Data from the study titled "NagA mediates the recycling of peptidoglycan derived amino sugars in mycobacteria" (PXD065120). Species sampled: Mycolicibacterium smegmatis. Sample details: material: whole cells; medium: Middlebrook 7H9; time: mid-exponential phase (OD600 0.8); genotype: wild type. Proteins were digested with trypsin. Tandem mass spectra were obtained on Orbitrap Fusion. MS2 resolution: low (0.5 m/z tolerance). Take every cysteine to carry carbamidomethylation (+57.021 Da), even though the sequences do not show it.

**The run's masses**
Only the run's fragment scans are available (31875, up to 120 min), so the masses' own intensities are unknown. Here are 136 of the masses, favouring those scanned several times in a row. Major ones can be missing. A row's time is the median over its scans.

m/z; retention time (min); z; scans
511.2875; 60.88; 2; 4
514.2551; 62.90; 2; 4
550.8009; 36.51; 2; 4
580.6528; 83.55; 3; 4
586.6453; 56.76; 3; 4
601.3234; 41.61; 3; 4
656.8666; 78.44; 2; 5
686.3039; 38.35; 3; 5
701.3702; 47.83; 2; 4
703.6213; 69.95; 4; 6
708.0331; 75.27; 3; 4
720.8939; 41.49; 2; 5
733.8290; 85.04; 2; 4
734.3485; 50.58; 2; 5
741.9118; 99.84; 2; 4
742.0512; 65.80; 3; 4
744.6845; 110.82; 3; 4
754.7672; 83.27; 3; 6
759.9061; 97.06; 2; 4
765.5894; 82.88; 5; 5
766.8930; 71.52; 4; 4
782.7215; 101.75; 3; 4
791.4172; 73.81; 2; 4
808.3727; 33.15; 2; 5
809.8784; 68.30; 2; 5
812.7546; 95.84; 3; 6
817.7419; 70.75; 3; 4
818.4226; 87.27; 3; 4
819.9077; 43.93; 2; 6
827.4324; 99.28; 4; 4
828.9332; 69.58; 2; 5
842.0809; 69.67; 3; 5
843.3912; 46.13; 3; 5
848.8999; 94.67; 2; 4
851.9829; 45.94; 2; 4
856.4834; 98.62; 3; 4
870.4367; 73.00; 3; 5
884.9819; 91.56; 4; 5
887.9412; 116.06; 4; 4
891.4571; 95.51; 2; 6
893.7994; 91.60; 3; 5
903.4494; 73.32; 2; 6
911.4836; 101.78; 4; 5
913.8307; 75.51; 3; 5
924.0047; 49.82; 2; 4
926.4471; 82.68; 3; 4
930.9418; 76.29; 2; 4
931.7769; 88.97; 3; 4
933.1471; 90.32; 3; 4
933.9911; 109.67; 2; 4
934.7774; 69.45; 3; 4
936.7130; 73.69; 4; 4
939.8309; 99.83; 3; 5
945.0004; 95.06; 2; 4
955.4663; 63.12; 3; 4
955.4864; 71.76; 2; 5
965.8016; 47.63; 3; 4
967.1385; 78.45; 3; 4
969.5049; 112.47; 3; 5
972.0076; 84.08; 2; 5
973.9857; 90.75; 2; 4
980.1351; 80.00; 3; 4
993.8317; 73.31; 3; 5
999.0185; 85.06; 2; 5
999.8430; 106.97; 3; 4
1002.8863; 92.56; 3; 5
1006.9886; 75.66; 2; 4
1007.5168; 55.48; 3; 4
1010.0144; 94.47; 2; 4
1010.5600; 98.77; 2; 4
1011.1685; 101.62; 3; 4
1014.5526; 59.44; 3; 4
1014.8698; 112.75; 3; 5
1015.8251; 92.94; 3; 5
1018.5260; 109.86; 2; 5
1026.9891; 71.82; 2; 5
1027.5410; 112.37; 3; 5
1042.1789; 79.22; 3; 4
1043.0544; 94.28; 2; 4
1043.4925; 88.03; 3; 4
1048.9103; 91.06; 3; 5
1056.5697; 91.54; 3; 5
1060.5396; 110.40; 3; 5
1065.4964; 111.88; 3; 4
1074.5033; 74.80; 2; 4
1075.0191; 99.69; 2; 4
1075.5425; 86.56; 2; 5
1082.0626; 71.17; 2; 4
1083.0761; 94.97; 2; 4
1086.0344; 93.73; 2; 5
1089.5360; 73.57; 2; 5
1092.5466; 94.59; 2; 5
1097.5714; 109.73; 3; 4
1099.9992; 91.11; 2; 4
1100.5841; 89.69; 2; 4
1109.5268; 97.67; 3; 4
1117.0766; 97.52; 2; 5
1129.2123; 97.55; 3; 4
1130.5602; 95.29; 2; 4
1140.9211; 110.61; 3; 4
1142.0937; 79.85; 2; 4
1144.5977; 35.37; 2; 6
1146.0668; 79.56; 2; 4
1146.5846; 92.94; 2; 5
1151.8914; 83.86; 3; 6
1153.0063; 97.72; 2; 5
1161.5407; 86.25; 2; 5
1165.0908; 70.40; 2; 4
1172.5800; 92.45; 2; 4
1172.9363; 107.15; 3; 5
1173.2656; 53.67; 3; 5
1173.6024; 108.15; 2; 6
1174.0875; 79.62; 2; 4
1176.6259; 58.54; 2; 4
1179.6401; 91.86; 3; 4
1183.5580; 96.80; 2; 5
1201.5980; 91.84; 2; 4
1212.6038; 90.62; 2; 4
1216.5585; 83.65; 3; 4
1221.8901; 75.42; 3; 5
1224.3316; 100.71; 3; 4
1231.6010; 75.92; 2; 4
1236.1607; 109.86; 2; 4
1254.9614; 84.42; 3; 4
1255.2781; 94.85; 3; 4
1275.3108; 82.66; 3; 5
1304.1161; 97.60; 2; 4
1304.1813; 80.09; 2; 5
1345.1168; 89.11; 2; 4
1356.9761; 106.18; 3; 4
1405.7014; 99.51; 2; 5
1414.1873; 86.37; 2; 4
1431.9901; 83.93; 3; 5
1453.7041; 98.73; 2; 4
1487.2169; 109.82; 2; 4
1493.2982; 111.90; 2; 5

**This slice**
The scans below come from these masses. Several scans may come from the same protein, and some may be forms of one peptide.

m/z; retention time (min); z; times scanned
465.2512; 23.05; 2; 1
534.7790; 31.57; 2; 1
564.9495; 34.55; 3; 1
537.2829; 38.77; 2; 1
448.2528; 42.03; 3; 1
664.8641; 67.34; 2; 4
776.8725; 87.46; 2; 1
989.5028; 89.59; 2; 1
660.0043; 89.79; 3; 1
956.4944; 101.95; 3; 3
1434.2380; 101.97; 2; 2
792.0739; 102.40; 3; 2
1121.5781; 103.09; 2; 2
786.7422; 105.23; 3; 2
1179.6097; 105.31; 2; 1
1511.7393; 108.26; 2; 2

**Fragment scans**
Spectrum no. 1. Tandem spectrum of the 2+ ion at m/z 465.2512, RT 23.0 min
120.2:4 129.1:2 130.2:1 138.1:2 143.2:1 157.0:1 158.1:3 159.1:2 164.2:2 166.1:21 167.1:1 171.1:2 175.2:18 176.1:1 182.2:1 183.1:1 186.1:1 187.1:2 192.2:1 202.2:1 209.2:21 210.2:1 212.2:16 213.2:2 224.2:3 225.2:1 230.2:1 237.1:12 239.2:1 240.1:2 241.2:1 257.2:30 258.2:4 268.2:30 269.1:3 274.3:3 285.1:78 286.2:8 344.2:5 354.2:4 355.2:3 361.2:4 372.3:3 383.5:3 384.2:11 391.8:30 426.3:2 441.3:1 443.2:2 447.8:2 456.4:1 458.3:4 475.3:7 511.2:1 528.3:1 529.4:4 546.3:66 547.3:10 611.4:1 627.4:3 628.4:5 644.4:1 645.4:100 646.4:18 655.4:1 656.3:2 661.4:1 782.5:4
Peak labels:
ion	m/z
y1 +R	175.2
y2 +V	274.3
y3 +S	361.2
y4 +N	475.3
y5 +A	546.3
y6 +V	645.4
y7 +H	782.5
y7(2+)	391.8
b2 +FH	285.1
b3 +V	384.2
y1-NH3	158.1
y3-NH3	344.2
y4-NH3	458.3
y6-H2O	627.4
a2 or y2-NH3	257.2
y5 M+1	547.3
y6 M+1	646.4
Potential peptides:
- FHVANSVR (very high)
Source protein: Succinate semialdehyde dehydrogenase (MSMEI_5386, I7G7Z8)

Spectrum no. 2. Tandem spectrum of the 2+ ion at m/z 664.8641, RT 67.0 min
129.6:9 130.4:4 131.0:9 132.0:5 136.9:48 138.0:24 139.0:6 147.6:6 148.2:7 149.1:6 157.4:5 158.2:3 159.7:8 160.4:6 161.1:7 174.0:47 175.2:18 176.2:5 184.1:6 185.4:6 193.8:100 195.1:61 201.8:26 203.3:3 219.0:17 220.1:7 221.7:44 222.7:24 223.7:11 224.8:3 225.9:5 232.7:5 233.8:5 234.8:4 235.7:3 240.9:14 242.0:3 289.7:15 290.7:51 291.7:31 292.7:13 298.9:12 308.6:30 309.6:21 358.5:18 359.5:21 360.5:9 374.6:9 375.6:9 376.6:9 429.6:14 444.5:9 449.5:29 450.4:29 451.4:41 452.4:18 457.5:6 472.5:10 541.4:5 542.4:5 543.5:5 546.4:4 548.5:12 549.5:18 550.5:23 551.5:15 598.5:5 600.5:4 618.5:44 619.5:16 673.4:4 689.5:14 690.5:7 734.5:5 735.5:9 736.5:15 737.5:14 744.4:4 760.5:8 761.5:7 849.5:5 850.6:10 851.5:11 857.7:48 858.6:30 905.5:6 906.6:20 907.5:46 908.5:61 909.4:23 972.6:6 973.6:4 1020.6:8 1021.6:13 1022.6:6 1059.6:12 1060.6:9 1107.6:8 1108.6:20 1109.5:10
Peak labels:
ion	m/z
y6	618.5
y7 +A	689.5
y8 +A	760.5
y9 +P	857.7
y10 +D	972.6
y11 +S	1059.6
b5	472.5
y6-H2O	600.5
a6	541.4
y6 M+1	619.5
y7 M+1	690.5
y9 M+1	858.6
y10 M+1	973.6
y11 M+1	1060.6
Potential peptides:
- GVISDPAAPFGGIK (high)
Source protein: Succinate semialdehyde dehydrogenase (MSMEI_5386, I7G7Z8)

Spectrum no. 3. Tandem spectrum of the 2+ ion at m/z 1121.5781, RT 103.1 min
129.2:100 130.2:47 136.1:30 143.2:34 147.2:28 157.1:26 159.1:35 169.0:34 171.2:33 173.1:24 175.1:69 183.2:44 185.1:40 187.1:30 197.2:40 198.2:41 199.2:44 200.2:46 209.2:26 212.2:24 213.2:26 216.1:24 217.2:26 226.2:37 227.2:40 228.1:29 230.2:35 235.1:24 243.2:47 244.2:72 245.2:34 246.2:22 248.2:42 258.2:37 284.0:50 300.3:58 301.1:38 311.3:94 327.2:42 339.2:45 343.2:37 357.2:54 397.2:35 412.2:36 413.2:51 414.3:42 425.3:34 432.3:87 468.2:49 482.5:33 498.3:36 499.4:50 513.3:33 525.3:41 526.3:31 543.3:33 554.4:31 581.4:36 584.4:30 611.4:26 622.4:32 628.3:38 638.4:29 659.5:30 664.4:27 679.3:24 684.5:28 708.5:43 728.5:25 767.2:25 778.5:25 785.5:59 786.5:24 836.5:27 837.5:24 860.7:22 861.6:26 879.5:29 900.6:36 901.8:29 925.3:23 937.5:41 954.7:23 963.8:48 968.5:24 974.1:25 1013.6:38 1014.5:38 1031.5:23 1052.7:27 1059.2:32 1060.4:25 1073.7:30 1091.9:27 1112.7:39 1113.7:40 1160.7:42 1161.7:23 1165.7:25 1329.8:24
Peak labels:
ion	m/z
y1 +K	147.2
y2 +T	248.2
y4 +AL	432.3
y6 +YI	708.5
y7 +K	836.5
y8 +T	937.5
y9 +D	1052.7
y10 +L	1165.7
b2 +EG	187.1
b3 +G	244.2
b4 +I	357.2
b6 +EG	543.3
b8 +IE	785.5
y1-H2O	129.2
b2-H2O	169.0
b3-H2O	226.2
b4-H2O	339.2
b5-H2O	468.2
b6-H2O	525.3
b7-H2O	638.4
a2	159.1
a3	216.1
parent-H2O(2+)	1112.7
immonium Y	136.1
b8 M+1	786.5
Potential peptides:
- EGGIEGIEEYLDTKYIALTK (very high)
Source protein: Succinate semialdehyde dehydrogenase (MSMEI_5386, I7G7Z8)

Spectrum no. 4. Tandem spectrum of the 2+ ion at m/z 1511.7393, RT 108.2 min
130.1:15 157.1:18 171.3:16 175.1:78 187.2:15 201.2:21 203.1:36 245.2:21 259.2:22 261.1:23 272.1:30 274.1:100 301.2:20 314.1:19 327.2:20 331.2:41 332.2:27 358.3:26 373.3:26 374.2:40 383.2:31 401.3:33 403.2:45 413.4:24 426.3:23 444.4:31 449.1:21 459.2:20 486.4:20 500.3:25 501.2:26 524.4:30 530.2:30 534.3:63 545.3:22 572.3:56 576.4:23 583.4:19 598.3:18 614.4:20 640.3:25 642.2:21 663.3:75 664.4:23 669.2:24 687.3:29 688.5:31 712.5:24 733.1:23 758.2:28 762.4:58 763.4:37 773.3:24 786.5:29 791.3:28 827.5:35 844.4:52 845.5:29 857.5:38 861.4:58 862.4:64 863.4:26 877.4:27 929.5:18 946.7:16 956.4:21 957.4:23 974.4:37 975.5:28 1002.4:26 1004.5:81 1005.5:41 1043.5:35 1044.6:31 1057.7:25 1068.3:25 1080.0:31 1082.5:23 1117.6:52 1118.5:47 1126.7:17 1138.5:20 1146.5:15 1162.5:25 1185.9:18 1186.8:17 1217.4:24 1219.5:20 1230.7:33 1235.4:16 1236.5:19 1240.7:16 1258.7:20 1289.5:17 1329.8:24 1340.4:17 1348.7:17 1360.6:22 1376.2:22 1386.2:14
Peak labels:
ion	m/z
y3 +LAK	331.2
y4 +I	444.4
y6 +GA	572.3
y7 +D	687.3
y8 +V	786.5
y9 +A	857.5
y11 +DA	1043.5
b4	449.1
b9	861.4
y1-NH3	130.1
y4-H2O	426.3
y13-NH3	1240.7
b8-NH3	773.3
a5	534.3
b9-NH3 or y17-H2O(2+)	844.4
Potential peptides:
- TSMELGGNAPFIVFDDADVDAAVDGAILAK (high)
Source protein: Succinate semialdehyde dehydrogenase (MSMEI_5386, I7G7Z8)

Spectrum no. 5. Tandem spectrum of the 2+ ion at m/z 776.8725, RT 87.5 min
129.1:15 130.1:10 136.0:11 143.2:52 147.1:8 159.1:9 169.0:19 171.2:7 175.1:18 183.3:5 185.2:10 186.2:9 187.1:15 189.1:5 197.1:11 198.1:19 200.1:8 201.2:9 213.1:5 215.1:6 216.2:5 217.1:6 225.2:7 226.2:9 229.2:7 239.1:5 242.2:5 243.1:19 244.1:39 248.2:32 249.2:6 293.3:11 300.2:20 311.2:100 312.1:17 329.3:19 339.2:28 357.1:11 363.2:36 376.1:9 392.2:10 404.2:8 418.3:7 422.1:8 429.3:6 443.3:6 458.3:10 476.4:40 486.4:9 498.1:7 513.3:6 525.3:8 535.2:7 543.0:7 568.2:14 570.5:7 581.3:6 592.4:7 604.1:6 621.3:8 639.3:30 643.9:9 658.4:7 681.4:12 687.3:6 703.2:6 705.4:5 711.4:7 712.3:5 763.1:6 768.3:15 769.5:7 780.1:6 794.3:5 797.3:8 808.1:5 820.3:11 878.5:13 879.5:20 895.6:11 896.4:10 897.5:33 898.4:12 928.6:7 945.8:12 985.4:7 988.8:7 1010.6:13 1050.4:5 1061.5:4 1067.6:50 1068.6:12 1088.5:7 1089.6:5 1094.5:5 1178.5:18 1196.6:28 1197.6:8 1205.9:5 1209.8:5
Compared with scan 3, this peptide measures about 689.41 Da lighter. Recurring here: that scan's b2, b3, b4, y1 and y2. Moved by the same mass: that scan's y9 to 363.2 (y3 here), y10 to 476.4 (y4 here).
Peak labels:
ion	m/z
y1 +K	147.1
y2 +T	248.2
y3 +D	363.2
y4 +L	476.4
y5 +Y	639.3
y7 +EE	897.5
y8 +I	1010.6
y9 +G	1067.6
y10 +E	1196.6
b2 +EG	187.1
b3 +G	244.1
b4 +I	357.1
y1-H2O	129.1
y5-H2O	621.3
y7-H2O	879.5
b2-H2O	169.0
b3-H2O	226.2
b4-H2O	339.2
a2	159.1
a4	329.3
a5 or y4-H2O	458.3
b6-H2O or y9-H2O(2+)	525.3
immonium Y	136.0
y7 M+1	898.4
y9 M+1	1068.6
y10 M+1	1197.6
Potential peptides:
- EGGIEGIEEYLDTK (very high)
Source protein: Succinate semialdehyde dehydrogenase (MSMEI_5386, I7G7Z8)

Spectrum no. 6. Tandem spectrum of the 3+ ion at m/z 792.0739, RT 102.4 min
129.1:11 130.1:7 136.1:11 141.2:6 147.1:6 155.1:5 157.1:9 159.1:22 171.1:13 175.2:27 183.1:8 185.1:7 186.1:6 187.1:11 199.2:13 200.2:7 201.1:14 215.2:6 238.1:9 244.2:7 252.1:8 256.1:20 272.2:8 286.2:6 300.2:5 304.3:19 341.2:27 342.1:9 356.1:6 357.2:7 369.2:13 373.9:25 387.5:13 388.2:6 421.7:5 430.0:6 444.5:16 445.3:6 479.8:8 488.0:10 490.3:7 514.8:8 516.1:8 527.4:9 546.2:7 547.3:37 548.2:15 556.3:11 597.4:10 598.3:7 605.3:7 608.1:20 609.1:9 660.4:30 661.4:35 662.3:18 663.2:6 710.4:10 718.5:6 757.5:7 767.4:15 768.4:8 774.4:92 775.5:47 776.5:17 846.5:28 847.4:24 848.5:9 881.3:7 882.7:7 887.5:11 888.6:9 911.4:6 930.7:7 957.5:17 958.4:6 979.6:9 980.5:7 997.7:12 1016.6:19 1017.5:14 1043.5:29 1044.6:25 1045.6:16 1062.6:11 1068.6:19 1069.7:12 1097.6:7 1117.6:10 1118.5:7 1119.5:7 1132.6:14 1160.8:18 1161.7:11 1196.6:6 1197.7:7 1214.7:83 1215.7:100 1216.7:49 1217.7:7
Peak labels:
ion	m/z
y1 +R	175.2
y4 +GEE	490.3
y5 +G	547.3
y6 +I	660.4
y7 +W	846.5
y9 +GL	1016.6
y10 +T	1117.6
y11 +P	1214.7
y11(2+)	608.1
y18(2+)	979.6
b4	546.2
b5 +D	661.4
b6 +L	774.4
b7 +I	887.5
b7(2+)	444.5
b8(2+) +S	488.0
b10 +SV	1160.8
y11-NH3	1197.7
b6-NH3	757.5
b9-H2O	1043.5
y2 or b2	304.3
immonium W	159.1
y5 M+1	548.2
b5 M+1	662.3
b6 M+1	775.5
y9 M+1	1017.5
y10 M+1	1118.5
b10 M+1	1161.7
Potential peptides:
- M(+15.99)RIEDLISSVPTGLWIGGEER (very high)
Source protein: Succinate semialdehyde dehydrogenase (MSMEI_5386, I7G7Z8)

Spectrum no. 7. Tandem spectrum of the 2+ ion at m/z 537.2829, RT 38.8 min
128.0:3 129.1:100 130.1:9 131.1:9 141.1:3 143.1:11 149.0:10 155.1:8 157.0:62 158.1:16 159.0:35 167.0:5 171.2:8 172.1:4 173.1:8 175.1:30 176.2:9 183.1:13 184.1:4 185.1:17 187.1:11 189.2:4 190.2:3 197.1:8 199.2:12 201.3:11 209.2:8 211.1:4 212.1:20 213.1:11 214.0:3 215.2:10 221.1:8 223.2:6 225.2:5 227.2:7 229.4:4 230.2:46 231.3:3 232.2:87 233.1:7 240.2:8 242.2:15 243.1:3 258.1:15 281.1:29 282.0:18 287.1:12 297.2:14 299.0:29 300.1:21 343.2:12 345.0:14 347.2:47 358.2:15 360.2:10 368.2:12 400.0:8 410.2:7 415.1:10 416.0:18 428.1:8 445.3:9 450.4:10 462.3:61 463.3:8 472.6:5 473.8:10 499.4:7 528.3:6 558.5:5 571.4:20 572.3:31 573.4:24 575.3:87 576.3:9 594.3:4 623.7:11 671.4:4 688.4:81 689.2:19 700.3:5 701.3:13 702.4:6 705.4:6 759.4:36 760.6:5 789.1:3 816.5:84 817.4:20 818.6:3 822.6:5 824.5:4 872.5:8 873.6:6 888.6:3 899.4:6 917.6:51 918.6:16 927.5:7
Peak labels:
ion	m/z
y1 +R	175.1
y2 +G	232.2
y3 +D	347.2
y4 +D	462.3
y5 +I	575.3
y6 +L	688.4
y6(2+)	345.0
y7 +A	759.4
y8 +G	816.5
y9 +T	917.6
b2 +GV	157.0
b3 +T	258.1
b6 +GAL	499.4
y2-NH3	215.2
y6-NH3	671.4
b3-H2O	240.2
b4-H2O	297.2
b5-H2O	368.2
b7-H2O	594.3
b9-H2O	824.5
a2	129.1
a3	230.2
a4	287.1
y4 M+1	463.3
y5 M+1	576.3
y6 M+1	689.2
y7 M+1	760.6
y8 M+1	817.4
y9 M+1	918.6
Potential peptides:
- GVTGALIDDGR (very high)
Source protein: Succinate semialdehyde dehydrogenase (MSMEI_5386, I7G7Z8)

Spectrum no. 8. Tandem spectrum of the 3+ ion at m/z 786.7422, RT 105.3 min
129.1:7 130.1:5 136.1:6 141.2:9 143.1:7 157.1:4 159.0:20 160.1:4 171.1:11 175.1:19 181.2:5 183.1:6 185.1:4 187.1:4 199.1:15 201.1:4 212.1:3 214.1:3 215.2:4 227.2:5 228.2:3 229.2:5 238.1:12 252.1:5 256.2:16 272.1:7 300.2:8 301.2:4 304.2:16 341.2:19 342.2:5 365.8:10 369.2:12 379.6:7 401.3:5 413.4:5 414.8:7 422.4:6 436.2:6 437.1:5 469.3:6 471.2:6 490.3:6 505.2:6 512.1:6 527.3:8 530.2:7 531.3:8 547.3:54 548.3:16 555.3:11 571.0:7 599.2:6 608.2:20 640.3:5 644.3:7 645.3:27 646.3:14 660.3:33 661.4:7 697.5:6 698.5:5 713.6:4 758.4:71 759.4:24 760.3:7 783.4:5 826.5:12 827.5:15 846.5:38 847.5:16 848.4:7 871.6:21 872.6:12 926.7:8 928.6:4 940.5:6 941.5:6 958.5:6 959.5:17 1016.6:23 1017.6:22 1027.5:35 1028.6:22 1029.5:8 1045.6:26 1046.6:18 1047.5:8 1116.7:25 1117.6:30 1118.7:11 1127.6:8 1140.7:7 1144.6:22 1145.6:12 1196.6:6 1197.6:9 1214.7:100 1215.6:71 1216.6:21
Relative to scan 6, this peptide measures about 16.00 Da lighter. Shared peaks include scan 6's y4, y5, y6, y7, y9, y10, y11 and y11(2+). Shifted by that mass: that scan's b5 to 645.3, b6 to 758.4, b7 to 871.6, b10 to 1144.6.
Peak labels:
ion	m/z
y1 +R	175.1
y2 +E	304.2
y4 +GE	490.3
y5 +G	547.3
y6 +I	660.3
y7 +W	846.5
y8 +L	959.5
y9 +G	1016.6
y10 +T	1117.6
y11 +P	1214.7
y11(2+)	608.2
b3 +MRI	401.3
b3(2+)	201.1
b5 +ED	645.3
b6 +L	758.4
b7 +I	871.6
b8 +S	958.5
b9 +S	1045.6
b10 +V	1144.6
y11-H2O	1196.6
y11-NH3	1197.6
b8-H2O	940.5
b10-NH3	1127.6
immonium W	159.0
y5 M+1	548.3
b5 M+1	646.3
y6 M+1	661.4
b6 M+1	759.4
y7 M+1	847.5
b7 M+1	872.6
b9 M+1	1046.6
y10 M+1	1118.7
b10 M+1	1145.6
y11 M+1	1215.6
Potential peptides:
- MRIEDLISSVPTGLWIGGEER (very high)
Source protein: Succinate semialdehyde dehydrogenase (MSMEI_5386, I7G7Z8)

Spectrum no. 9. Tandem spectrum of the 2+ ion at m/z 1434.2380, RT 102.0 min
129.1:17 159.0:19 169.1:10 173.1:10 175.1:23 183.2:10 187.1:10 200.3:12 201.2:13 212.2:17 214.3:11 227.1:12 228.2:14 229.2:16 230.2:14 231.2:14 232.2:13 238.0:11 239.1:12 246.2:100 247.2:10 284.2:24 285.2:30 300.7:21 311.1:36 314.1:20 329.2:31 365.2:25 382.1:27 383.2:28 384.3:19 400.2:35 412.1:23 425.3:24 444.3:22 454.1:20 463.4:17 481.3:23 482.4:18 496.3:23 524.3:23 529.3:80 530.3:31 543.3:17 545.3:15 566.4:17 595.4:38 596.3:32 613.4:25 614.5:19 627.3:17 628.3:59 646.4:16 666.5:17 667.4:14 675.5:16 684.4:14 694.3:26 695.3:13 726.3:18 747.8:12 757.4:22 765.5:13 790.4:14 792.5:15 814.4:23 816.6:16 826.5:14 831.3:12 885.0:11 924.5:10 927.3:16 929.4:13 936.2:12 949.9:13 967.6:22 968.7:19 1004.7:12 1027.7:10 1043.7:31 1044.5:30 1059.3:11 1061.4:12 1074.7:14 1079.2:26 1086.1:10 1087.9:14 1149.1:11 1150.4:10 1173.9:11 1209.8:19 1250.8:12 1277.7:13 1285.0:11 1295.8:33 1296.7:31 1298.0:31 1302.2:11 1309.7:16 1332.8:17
Peak labels:
ion	m/z
y1 +R	175.1
y2 +A	246.2
y5 +PAD	529.3
y6 +V	628.3
y8 +AD	814.4
y13	1295.8
b2 +GA	129.1
b4 +TV	329.2
b5 +A	400.2
b8 +VGG	613.4
y2-H2O	228.2
y2-NH3	229.2
y13-H2O	1277.7
b3-H2O	212.2
b5-H2O	382.1
b6-H2O	481.3
b8-H2O	595.4
b9-H2O	694.3
b10-H2O	765.5
a9	684.4
y5 M+1	530.3
b9-H2O M+1	695.3
y13 M+1	1296.7
Potential peptides:
- GATVAVGGVAPGGPGNFYPATVLADVPADAR (high)
Source protein: Succinate semialdehyde dehydrogenase (MSMEI_5386, I7G7Z8)

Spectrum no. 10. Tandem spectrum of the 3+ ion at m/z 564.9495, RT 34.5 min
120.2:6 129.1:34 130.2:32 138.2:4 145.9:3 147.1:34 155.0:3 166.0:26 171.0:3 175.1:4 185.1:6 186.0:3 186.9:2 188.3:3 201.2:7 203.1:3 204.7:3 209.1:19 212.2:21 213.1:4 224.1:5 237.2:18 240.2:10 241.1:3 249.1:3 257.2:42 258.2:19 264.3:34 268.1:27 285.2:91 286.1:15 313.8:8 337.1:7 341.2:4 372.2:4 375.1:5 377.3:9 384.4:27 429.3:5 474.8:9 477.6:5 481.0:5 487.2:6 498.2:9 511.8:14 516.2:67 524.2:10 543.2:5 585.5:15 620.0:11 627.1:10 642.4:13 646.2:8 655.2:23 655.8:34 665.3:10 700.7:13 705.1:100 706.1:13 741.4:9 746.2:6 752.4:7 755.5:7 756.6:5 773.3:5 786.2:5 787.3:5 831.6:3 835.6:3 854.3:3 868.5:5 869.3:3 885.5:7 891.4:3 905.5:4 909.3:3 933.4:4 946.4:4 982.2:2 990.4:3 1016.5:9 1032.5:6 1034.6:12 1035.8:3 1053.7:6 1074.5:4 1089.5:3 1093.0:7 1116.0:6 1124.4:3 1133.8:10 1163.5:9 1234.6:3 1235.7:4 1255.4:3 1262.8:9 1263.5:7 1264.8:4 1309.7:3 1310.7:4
Against scan 1, the neutral mass is about 763.34 Da heavier. The peaks in common include that scan's b2 and b3. Shifted by that mass: scan 1's y5 to 1309.7 (y11 here).
Peak labels:
ion	m/z
y1 +K	147.1
y3 +TE	377.3
y4 +F	524.2
y10(2+)	620.0
y11 +A	1309.7
y11(2+)	655.8
y12(2+) +V	705.1
y13(3+) +H	516.2
b2 +FH	285.2
b3 +V	384.4
b7	755.5
b10(2+) +REE	585.5
y1-H2O	129.1
b9-H2O(2+)	511.8
a2	257.2
Potential peptides:
- FHVANSVREEFTEK (very high)
Source protein: Succinate semialdehyde dehydrogenase (MSMEI_5386, I7G7Z8)

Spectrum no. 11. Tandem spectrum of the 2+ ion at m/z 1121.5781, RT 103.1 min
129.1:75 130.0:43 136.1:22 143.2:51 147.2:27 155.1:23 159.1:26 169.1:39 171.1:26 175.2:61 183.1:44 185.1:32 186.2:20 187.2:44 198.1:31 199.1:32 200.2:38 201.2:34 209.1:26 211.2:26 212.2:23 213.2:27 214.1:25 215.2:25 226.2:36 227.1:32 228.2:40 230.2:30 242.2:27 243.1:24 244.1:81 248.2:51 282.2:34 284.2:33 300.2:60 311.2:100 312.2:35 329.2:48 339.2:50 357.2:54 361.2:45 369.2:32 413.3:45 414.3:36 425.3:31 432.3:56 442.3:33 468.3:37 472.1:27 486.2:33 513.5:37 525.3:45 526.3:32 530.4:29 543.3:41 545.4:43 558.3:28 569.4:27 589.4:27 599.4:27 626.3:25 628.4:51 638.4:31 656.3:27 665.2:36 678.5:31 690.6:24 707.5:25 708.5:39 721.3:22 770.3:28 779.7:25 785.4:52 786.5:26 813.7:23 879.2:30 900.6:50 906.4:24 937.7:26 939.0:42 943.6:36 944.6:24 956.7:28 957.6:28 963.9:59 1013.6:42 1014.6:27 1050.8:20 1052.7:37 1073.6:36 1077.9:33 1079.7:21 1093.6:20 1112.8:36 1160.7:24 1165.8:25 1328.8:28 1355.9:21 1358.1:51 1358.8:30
The same precursor as scan 3 and at about the same time. The peaks in common include that scan's b8, y1, y2, y4, y6, y8, y9 and y10.
Peak labels:
ion	m/z
y1 +K	147.2
y2 +T	248.2
y3 +L	361.2
y4 +A	432.3
y5 +I	545.4
y6 +Y	708.5
y8 +TK	937.7
y9 +D	1052.7
y10 +L	1165.8
y11 +Y	1328.8
y15(2+)	879.2
y16(2+) +E	943.6
b2 +EG	187.2
b3 +G	244.1
b4 +I	357.2
b5 +E	486.2
b6 +G	543.3
b7 +I	656.3
b8 +E	785.4
y1-H2O	129.1
b2-H2O	169.1
b3-H2O	226.2
b4-H2O	339.2
b5-H2O	468.3
b6-H2O	525.3
a2	159.1
parent-H2O(2+)	1112.8
immonium Y	136.1
b8 M+1	786.5
Potential peptides:
- EGGIEGIEEYLDTKYIALTK (very high)
Source protein: Succinate semialdehyde dehydrogenase (MSMEI_5386, I7G7Z8)

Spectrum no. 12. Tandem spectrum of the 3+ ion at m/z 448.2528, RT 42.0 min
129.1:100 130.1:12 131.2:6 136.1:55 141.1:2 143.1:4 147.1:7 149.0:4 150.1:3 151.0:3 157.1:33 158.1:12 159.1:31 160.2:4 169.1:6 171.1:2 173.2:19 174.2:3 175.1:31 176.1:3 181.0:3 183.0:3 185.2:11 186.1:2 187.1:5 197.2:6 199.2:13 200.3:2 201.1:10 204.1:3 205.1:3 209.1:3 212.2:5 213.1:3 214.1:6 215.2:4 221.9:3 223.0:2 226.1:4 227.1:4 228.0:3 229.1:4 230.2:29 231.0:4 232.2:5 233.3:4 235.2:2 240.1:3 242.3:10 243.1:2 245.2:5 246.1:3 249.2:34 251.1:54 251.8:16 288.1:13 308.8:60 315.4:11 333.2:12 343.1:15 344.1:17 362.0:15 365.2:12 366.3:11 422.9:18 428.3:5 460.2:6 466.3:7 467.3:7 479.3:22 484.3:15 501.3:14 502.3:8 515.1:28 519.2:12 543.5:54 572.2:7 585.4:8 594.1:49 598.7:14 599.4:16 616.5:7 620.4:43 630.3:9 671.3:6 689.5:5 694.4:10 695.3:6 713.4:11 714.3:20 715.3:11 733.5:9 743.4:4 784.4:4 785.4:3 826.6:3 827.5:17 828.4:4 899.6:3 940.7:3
Relative to scan 7, the neutral mass is about 269.19 Da heavier. Recurring here: scan 7's b2 and y1. Moved by the same mass, divided by the ion's charge: scan 7's y2 to 501.3 (y4 here), y3 to 616.5 (y5 here), y6(2+) to 479.3 (y8(2+) here).
Peak labels:
ion	m/z
y1 +R	175.1
y2 +L	288.1
y4 +GR	501.3
y4(2+)	251.1
y5 +D	616.5
y5(2+)	308.8
y7(2+) +ID	422.9
y8(2+) +L	479.3
y9(2+) +A	515.1
y10(2+) +G	543.5
y11(2+) +T	594.1
b2 +GV	157.1
y4-NH3	484.3
y5-NH3	599.4
y7-NH3	827.5
b11-H2O(2+)	519.2
a2	129.1
a3	230.2
y7-NH3 M+1	828.4
Potential peptides:
- GVTGALIDDGRLR (very high)
Source protein: Succinate semialdehyde dehydrogenase (MSMEI_5386, I7G7Z8)

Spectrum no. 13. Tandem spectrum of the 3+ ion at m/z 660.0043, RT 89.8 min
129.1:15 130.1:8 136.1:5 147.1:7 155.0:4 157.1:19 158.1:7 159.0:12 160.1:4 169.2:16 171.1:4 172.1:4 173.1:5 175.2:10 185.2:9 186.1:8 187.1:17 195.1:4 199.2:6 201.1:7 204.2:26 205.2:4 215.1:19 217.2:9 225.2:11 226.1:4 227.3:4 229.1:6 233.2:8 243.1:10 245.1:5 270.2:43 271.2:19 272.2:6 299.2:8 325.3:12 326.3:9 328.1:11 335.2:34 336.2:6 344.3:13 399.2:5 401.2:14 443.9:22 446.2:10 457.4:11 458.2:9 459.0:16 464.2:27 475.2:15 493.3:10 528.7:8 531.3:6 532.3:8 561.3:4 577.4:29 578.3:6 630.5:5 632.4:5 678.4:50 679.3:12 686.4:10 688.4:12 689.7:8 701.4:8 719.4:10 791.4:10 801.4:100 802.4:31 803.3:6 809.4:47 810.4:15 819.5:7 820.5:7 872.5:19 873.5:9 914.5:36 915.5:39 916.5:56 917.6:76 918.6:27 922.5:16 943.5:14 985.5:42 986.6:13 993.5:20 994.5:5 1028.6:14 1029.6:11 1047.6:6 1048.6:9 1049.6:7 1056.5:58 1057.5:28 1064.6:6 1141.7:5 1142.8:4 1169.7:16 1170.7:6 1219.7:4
Peak labels:
ion	m/z
y1 +K	147.1
y2 +G	204.2
y3 +M	335.2
y4 +E	464.2
y5 +L	577.4
y6 +T	678.4
y7 +M	809.4
y8 +L	922.5
y9 +A	993.5
y10 +A	1064.6
b2 +IT	215.1
b3 +E	344.3
b6 +RAD	686.4
b7 +D	801.4
b7(2+)	401.2
b8 +I	914.5
b9 +A	985.5
b9(2+)	493.3
b10 +A	1056.5
b10(2+)	528.7
b11 +L	1169.7
b13(2+) +MT	701.4
b17(2+)	916.5
y1-H2O	129.1
y4-H2O	446.2
y7-H2O	791.4
y2-NH3 or a2	187.1
y5 M+1	578.3
y6 M+1	679.3
b7 M+1	802.4
y7 M+1	810.4
b9 M+1	986.6
y9 M+1	994.5
b10 M+1	1057.5
b11 M+1	1170.7
Potential peptides:
- ITERADDIAALMTLEMGK (very high)
Source protein: Succinate semialdehyde dehydrogenase (MSMEI_5386, I7G7Z8)

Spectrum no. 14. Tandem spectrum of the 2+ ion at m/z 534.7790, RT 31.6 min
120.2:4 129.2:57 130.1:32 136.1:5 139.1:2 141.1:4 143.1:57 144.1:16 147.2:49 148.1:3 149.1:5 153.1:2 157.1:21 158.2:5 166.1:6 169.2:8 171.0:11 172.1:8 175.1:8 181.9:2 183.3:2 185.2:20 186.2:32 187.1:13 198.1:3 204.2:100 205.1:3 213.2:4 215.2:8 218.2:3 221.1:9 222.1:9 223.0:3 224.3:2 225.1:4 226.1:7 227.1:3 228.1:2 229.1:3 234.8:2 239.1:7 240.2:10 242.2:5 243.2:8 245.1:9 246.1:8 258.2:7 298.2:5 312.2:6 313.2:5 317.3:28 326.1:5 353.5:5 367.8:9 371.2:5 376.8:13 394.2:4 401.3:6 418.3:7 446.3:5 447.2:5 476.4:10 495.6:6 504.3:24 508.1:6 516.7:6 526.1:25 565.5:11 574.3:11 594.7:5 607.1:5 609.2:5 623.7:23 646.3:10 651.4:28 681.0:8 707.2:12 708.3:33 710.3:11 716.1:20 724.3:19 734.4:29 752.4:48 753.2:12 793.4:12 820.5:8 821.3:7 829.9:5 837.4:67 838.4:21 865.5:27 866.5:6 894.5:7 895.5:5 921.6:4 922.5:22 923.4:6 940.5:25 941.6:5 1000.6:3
Peak labels:
ion	m/z
y1 +K	147.2
y2 +G	204.2
y3 +L	317.3
y4 +T	418.3
y5 +F	565.5
b4	504.3
b5 +F	651.4
b6 +T	752.4
b6(2+)	376.8
b7 +L	865.5
b8 +G	922.5
y2-H2O	186.2
y4-NH3	401.3
b6-H2O	734.4
a1	129.2
parent-H2O(2+)	526.1
immonium F	120.2
b6 M+1	753.2
b7 M+1	866.5
b8 M+1	923.4
Potential peptides:
- RMSEFTLGK (very high)
Source protein: Succinate semialdehyde dehydrogenase (MSMEI_5386, I7G7Z8)

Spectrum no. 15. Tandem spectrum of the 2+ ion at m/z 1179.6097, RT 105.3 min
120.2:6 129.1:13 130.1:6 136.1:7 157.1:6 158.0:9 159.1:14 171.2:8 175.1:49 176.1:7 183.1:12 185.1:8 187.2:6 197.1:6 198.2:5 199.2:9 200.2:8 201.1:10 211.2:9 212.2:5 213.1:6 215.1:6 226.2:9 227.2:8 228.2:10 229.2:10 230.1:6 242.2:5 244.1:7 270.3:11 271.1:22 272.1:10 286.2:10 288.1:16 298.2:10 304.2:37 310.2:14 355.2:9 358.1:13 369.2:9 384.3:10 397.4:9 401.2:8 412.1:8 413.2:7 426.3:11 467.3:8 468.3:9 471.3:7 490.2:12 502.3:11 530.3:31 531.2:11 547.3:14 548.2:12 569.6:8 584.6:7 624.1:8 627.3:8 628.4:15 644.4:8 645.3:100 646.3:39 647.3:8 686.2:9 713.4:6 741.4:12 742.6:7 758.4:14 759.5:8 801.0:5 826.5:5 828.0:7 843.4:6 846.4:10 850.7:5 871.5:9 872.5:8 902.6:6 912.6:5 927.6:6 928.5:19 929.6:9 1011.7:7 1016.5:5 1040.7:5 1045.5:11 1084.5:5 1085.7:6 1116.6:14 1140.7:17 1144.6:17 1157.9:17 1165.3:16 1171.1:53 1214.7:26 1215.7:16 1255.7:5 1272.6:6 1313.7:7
Same neutral mass as scan 8, at another charge and at about the same time. Shared peaks include that scan's b10, y1, y2, y4, y5, y7, y9 and y11.
Peak labels:
ion	m/z
y1 +R	175.1
y2 +E	304.2
y4 +GE	490.2
y5 +G	547.3
y7 +WI	846.4
y9 +GL	1016.5
y11 +PT	1214.7
y12 +V	1313.7
y15(2+) +ISS	801.0
b2 +MR	288.1
b3 +I	401.2
b4 +E	530.3
b5 +D	645.3
b6 +L	758.4
b7 +I	871.5
b9 +SS	1045.5
b10 +V	1144.6
y1-H2O	157.1
y2-H2O	286.2
b2-NH3	271.1
b3-NH3	384.3
b5-H2O	627.3
b5-NH3	628.4
b6-NH3	741.4
a4	502.3
a10	1116.6
immonium W	159.1
b4 M+1	531.2
b5 M+1	646.3
b6-NH3 M+1	742.6
b6 M+1	759.5
y11 M+1	1215.7
Potential peptides:
- MRIEDLISSVPTGLWIGGEER (very high)
Source protein: Succinate semialdehyde dehydrogenase (MSMEI_5386, I7G7Z8)

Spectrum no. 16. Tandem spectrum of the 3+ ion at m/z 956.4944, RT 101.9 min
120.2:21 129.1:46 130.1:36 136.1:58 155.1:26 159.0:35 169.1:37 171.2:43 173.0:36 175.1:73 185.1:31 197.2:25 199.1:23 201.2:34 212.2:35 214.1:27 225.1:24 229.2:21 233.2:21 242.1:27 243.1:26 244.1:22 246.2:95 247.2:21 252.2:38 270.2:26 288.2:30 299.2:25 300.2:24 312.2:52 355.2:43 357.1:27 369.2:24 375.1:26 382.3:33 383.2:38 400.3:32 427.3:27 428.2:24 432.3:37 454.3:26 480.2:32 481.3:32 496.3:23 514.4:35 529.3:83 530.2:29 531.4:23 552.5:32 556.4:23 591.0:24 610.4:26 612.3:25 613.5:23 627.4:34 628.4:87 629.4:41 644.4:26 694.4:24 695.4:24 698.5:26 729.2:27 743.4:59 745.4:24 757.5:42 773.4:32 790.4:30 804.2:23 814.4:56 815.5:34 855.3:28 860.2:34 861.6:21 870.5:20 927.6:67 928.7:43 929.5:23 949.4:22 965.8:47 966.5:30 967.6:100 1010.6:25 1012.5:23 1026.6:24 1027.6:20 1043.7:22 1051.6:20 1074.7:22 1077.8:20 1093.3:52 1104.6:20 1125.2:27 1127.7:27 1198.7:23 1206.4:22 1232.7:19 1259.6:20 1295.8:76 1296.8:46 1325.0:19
Same neutral mass as scan 9, at another charge and at about the same time. The peaks in common include scan 9's b2, b5, y1, y2, y5, y6, y8 and y13.
Peak labels:
ion	m/z
y1 +R	175.1
y2 +A	246.2
y4 +AD	432.3
y5 +P	529.3
y6 +V	628.4
y7 +D	743.4
y8 +A	814.4
y9 +L	927.6
y10 +V	1026.6
y11 +T	1127.7
y12 +A	1198.7
y13 +P	1295.8
b2 +GA	129.1
b5 +TVA	400.3
b7 +VG	556.4
y2-NH3	229.2
y6-H2O	610.4
b3-H2O	212.2
b5-H2O	382.3
b6-H2O	481.3
b9-H2O	694.4
immonium F	120.2
immonium Y	136.1
y5 M+1	530.2
y6 M+1	629.4
y8 M+1	815.5
y9 M+1	928.7
y13 M+1	1296.8
Potential peptides:
- GATVAVGGVAPGGPGNFYPATVLADVPADAR (very high)
Source protein: Succinate semialdehyde dehydrogenase (MSMEI_5386, I7G7Z8)

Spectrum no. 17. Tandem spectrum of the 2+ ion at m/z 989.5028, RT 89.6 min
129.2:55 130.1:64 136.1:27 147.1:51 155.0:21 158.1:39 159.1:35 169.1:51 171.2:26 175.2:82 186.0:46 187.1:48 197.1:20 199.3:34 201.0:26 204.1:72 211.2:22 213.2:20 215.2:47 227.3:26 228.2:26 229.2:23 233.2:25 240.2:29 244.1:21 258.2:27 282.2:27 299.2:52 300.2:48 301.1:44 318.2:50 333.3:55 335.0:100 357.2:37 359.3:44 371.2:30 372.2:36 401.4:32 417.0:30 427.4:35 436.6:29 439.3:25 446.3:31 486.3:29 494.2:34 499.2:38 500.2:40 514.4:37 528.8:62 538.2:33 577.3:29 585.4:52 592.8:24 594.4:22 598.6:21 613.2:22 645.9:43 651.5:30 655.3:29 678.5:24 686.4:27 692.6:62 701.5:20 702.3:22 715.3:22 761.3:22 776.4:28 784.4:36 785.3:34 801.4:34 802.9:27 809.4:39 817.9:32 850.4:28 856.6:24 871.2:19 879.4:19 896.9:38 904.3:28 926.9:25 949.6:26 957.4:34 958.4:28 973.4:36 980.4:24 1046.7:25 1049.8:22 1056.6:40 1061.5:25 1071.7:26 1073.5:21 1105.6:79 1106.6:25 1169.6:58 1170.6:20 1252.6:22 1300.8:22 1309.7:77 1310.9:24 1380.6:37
Same neutral mass as scan 13, at another charge and at about the same time. Shared peaks include that scan's b11, b13(2+), y1, y2, y3, y5, y6 and y7.
Peak labels:
ion	m/z
y1 +K	147.1
y2 +G	204.1
y3 +M	335.0
y5 +LE	577.3
y6 +T	678.5
y7 +M	809.4
y15(2+)	817.9
b2 +IT	215.2
b4 +ER	500.2
b6 +AD	686.4
b7 +D	801.4
b10 +IAA	1056.6
b11 +L	1169.6
b11(2+)	585.4
b12 +M	1300.8
b13(2+) +T	701.5
b2-H2O	197.1
b7-NH3	784.4
a2	187.1
parent-H2O(2+)	980.4
b11 M+1	1170.6
Potential peptides:
- ITERADDIAALMTLEMGK (very high)
Source protein: Succinate semialdehyde dehydrogenase (MSMEI_5386, I7G7Z8)

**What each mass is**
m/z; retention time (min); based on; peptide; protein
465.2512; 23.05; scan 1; FHVANSVR; Succinate semialdehyde dehydrogenase (I7G7Z8)
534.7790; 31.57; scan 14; RMSEFTLGK; Succinate semialdehyde dehydrogenase (I7G7Z8)
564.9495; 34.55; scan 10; FHVANSVREEFTEK; Succinate semialdehyde dehydrogenase (I7G7Z8)
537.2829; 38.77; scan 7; GVTGALIDDGR; Succinate semialdehyde dehydrogenase (I7G7Z8)
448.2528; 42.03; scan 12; GVTGALIDDGRLR; Succinate semialdehyde dehydrogenase (I7G7Z8)
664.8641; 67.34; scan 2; GVISDPAAPFGGIK; Succinate semialdehyde dehydrogenase (I7G7Z8)
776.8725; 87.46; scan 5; EGGIEGIEEYLDTK; Succinate semialdehyde dehydrogenase (I7G7Z8)
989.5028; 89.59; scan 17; ITERADDIAALMTLEMGK; Succinate semialdehyde dehydrogenase (I7G7Z8)
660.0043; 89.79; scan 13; ITERADDIAALMTLEMGK; Succinate semialdehyde dehydrogenase (I7G7Z8)
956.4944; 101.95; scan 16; GATVAVGGVAPGGPGNFYPATVLADVPADAR; Succinate semialdehyde dehydrogenase (I7G7Z8)
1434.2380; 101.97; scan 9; GATVAVGGVAPGGPGNFYPATVLADVPADAR; Succinate semialdehyde dehydrogenase (I7G7Z8)
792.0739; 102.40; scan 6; M(+15.99)RIEDLISSVPTGLWIGGEER; Succinate semialdehyde dehydrogenase (I7G7Z8)
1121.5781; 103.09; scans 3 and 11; EGGIEGIEEYLDTKYIALTK; Succinate semialdehyde dehydrogenase (I7G7Z8)
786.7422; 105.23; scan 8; MRIEDLISSVPTGLWIGGEER; Succinate semialdehyde dehydrogenase (I7G7Z8)
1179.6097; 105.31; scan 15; MRIEDLISSVPTGLWIGGEER; Succinate semialdehyde dehydrogenase (I7G7Z8)
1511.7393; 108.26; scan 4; TSMELGGNAPFIVFDDADVDAAVDGAILAK; Succinate semialdehyde dehydrogenase (I7G7Z8)

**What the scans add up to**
- Scans 1, 2, 3, 4, 5, 6, 7, 8, 9, 10, 11, 12, 13, 14, 15, 16 and 17: 12 peptides of Succinate semialdehyde dehydrogenase (MSMEI_5386, I7G7Z8). These scans cover residues 1-21, 82-99, 215-227, 252-281, 295-308, 312-320, 351-381, 443-456 and 463-482 of its 482 residues.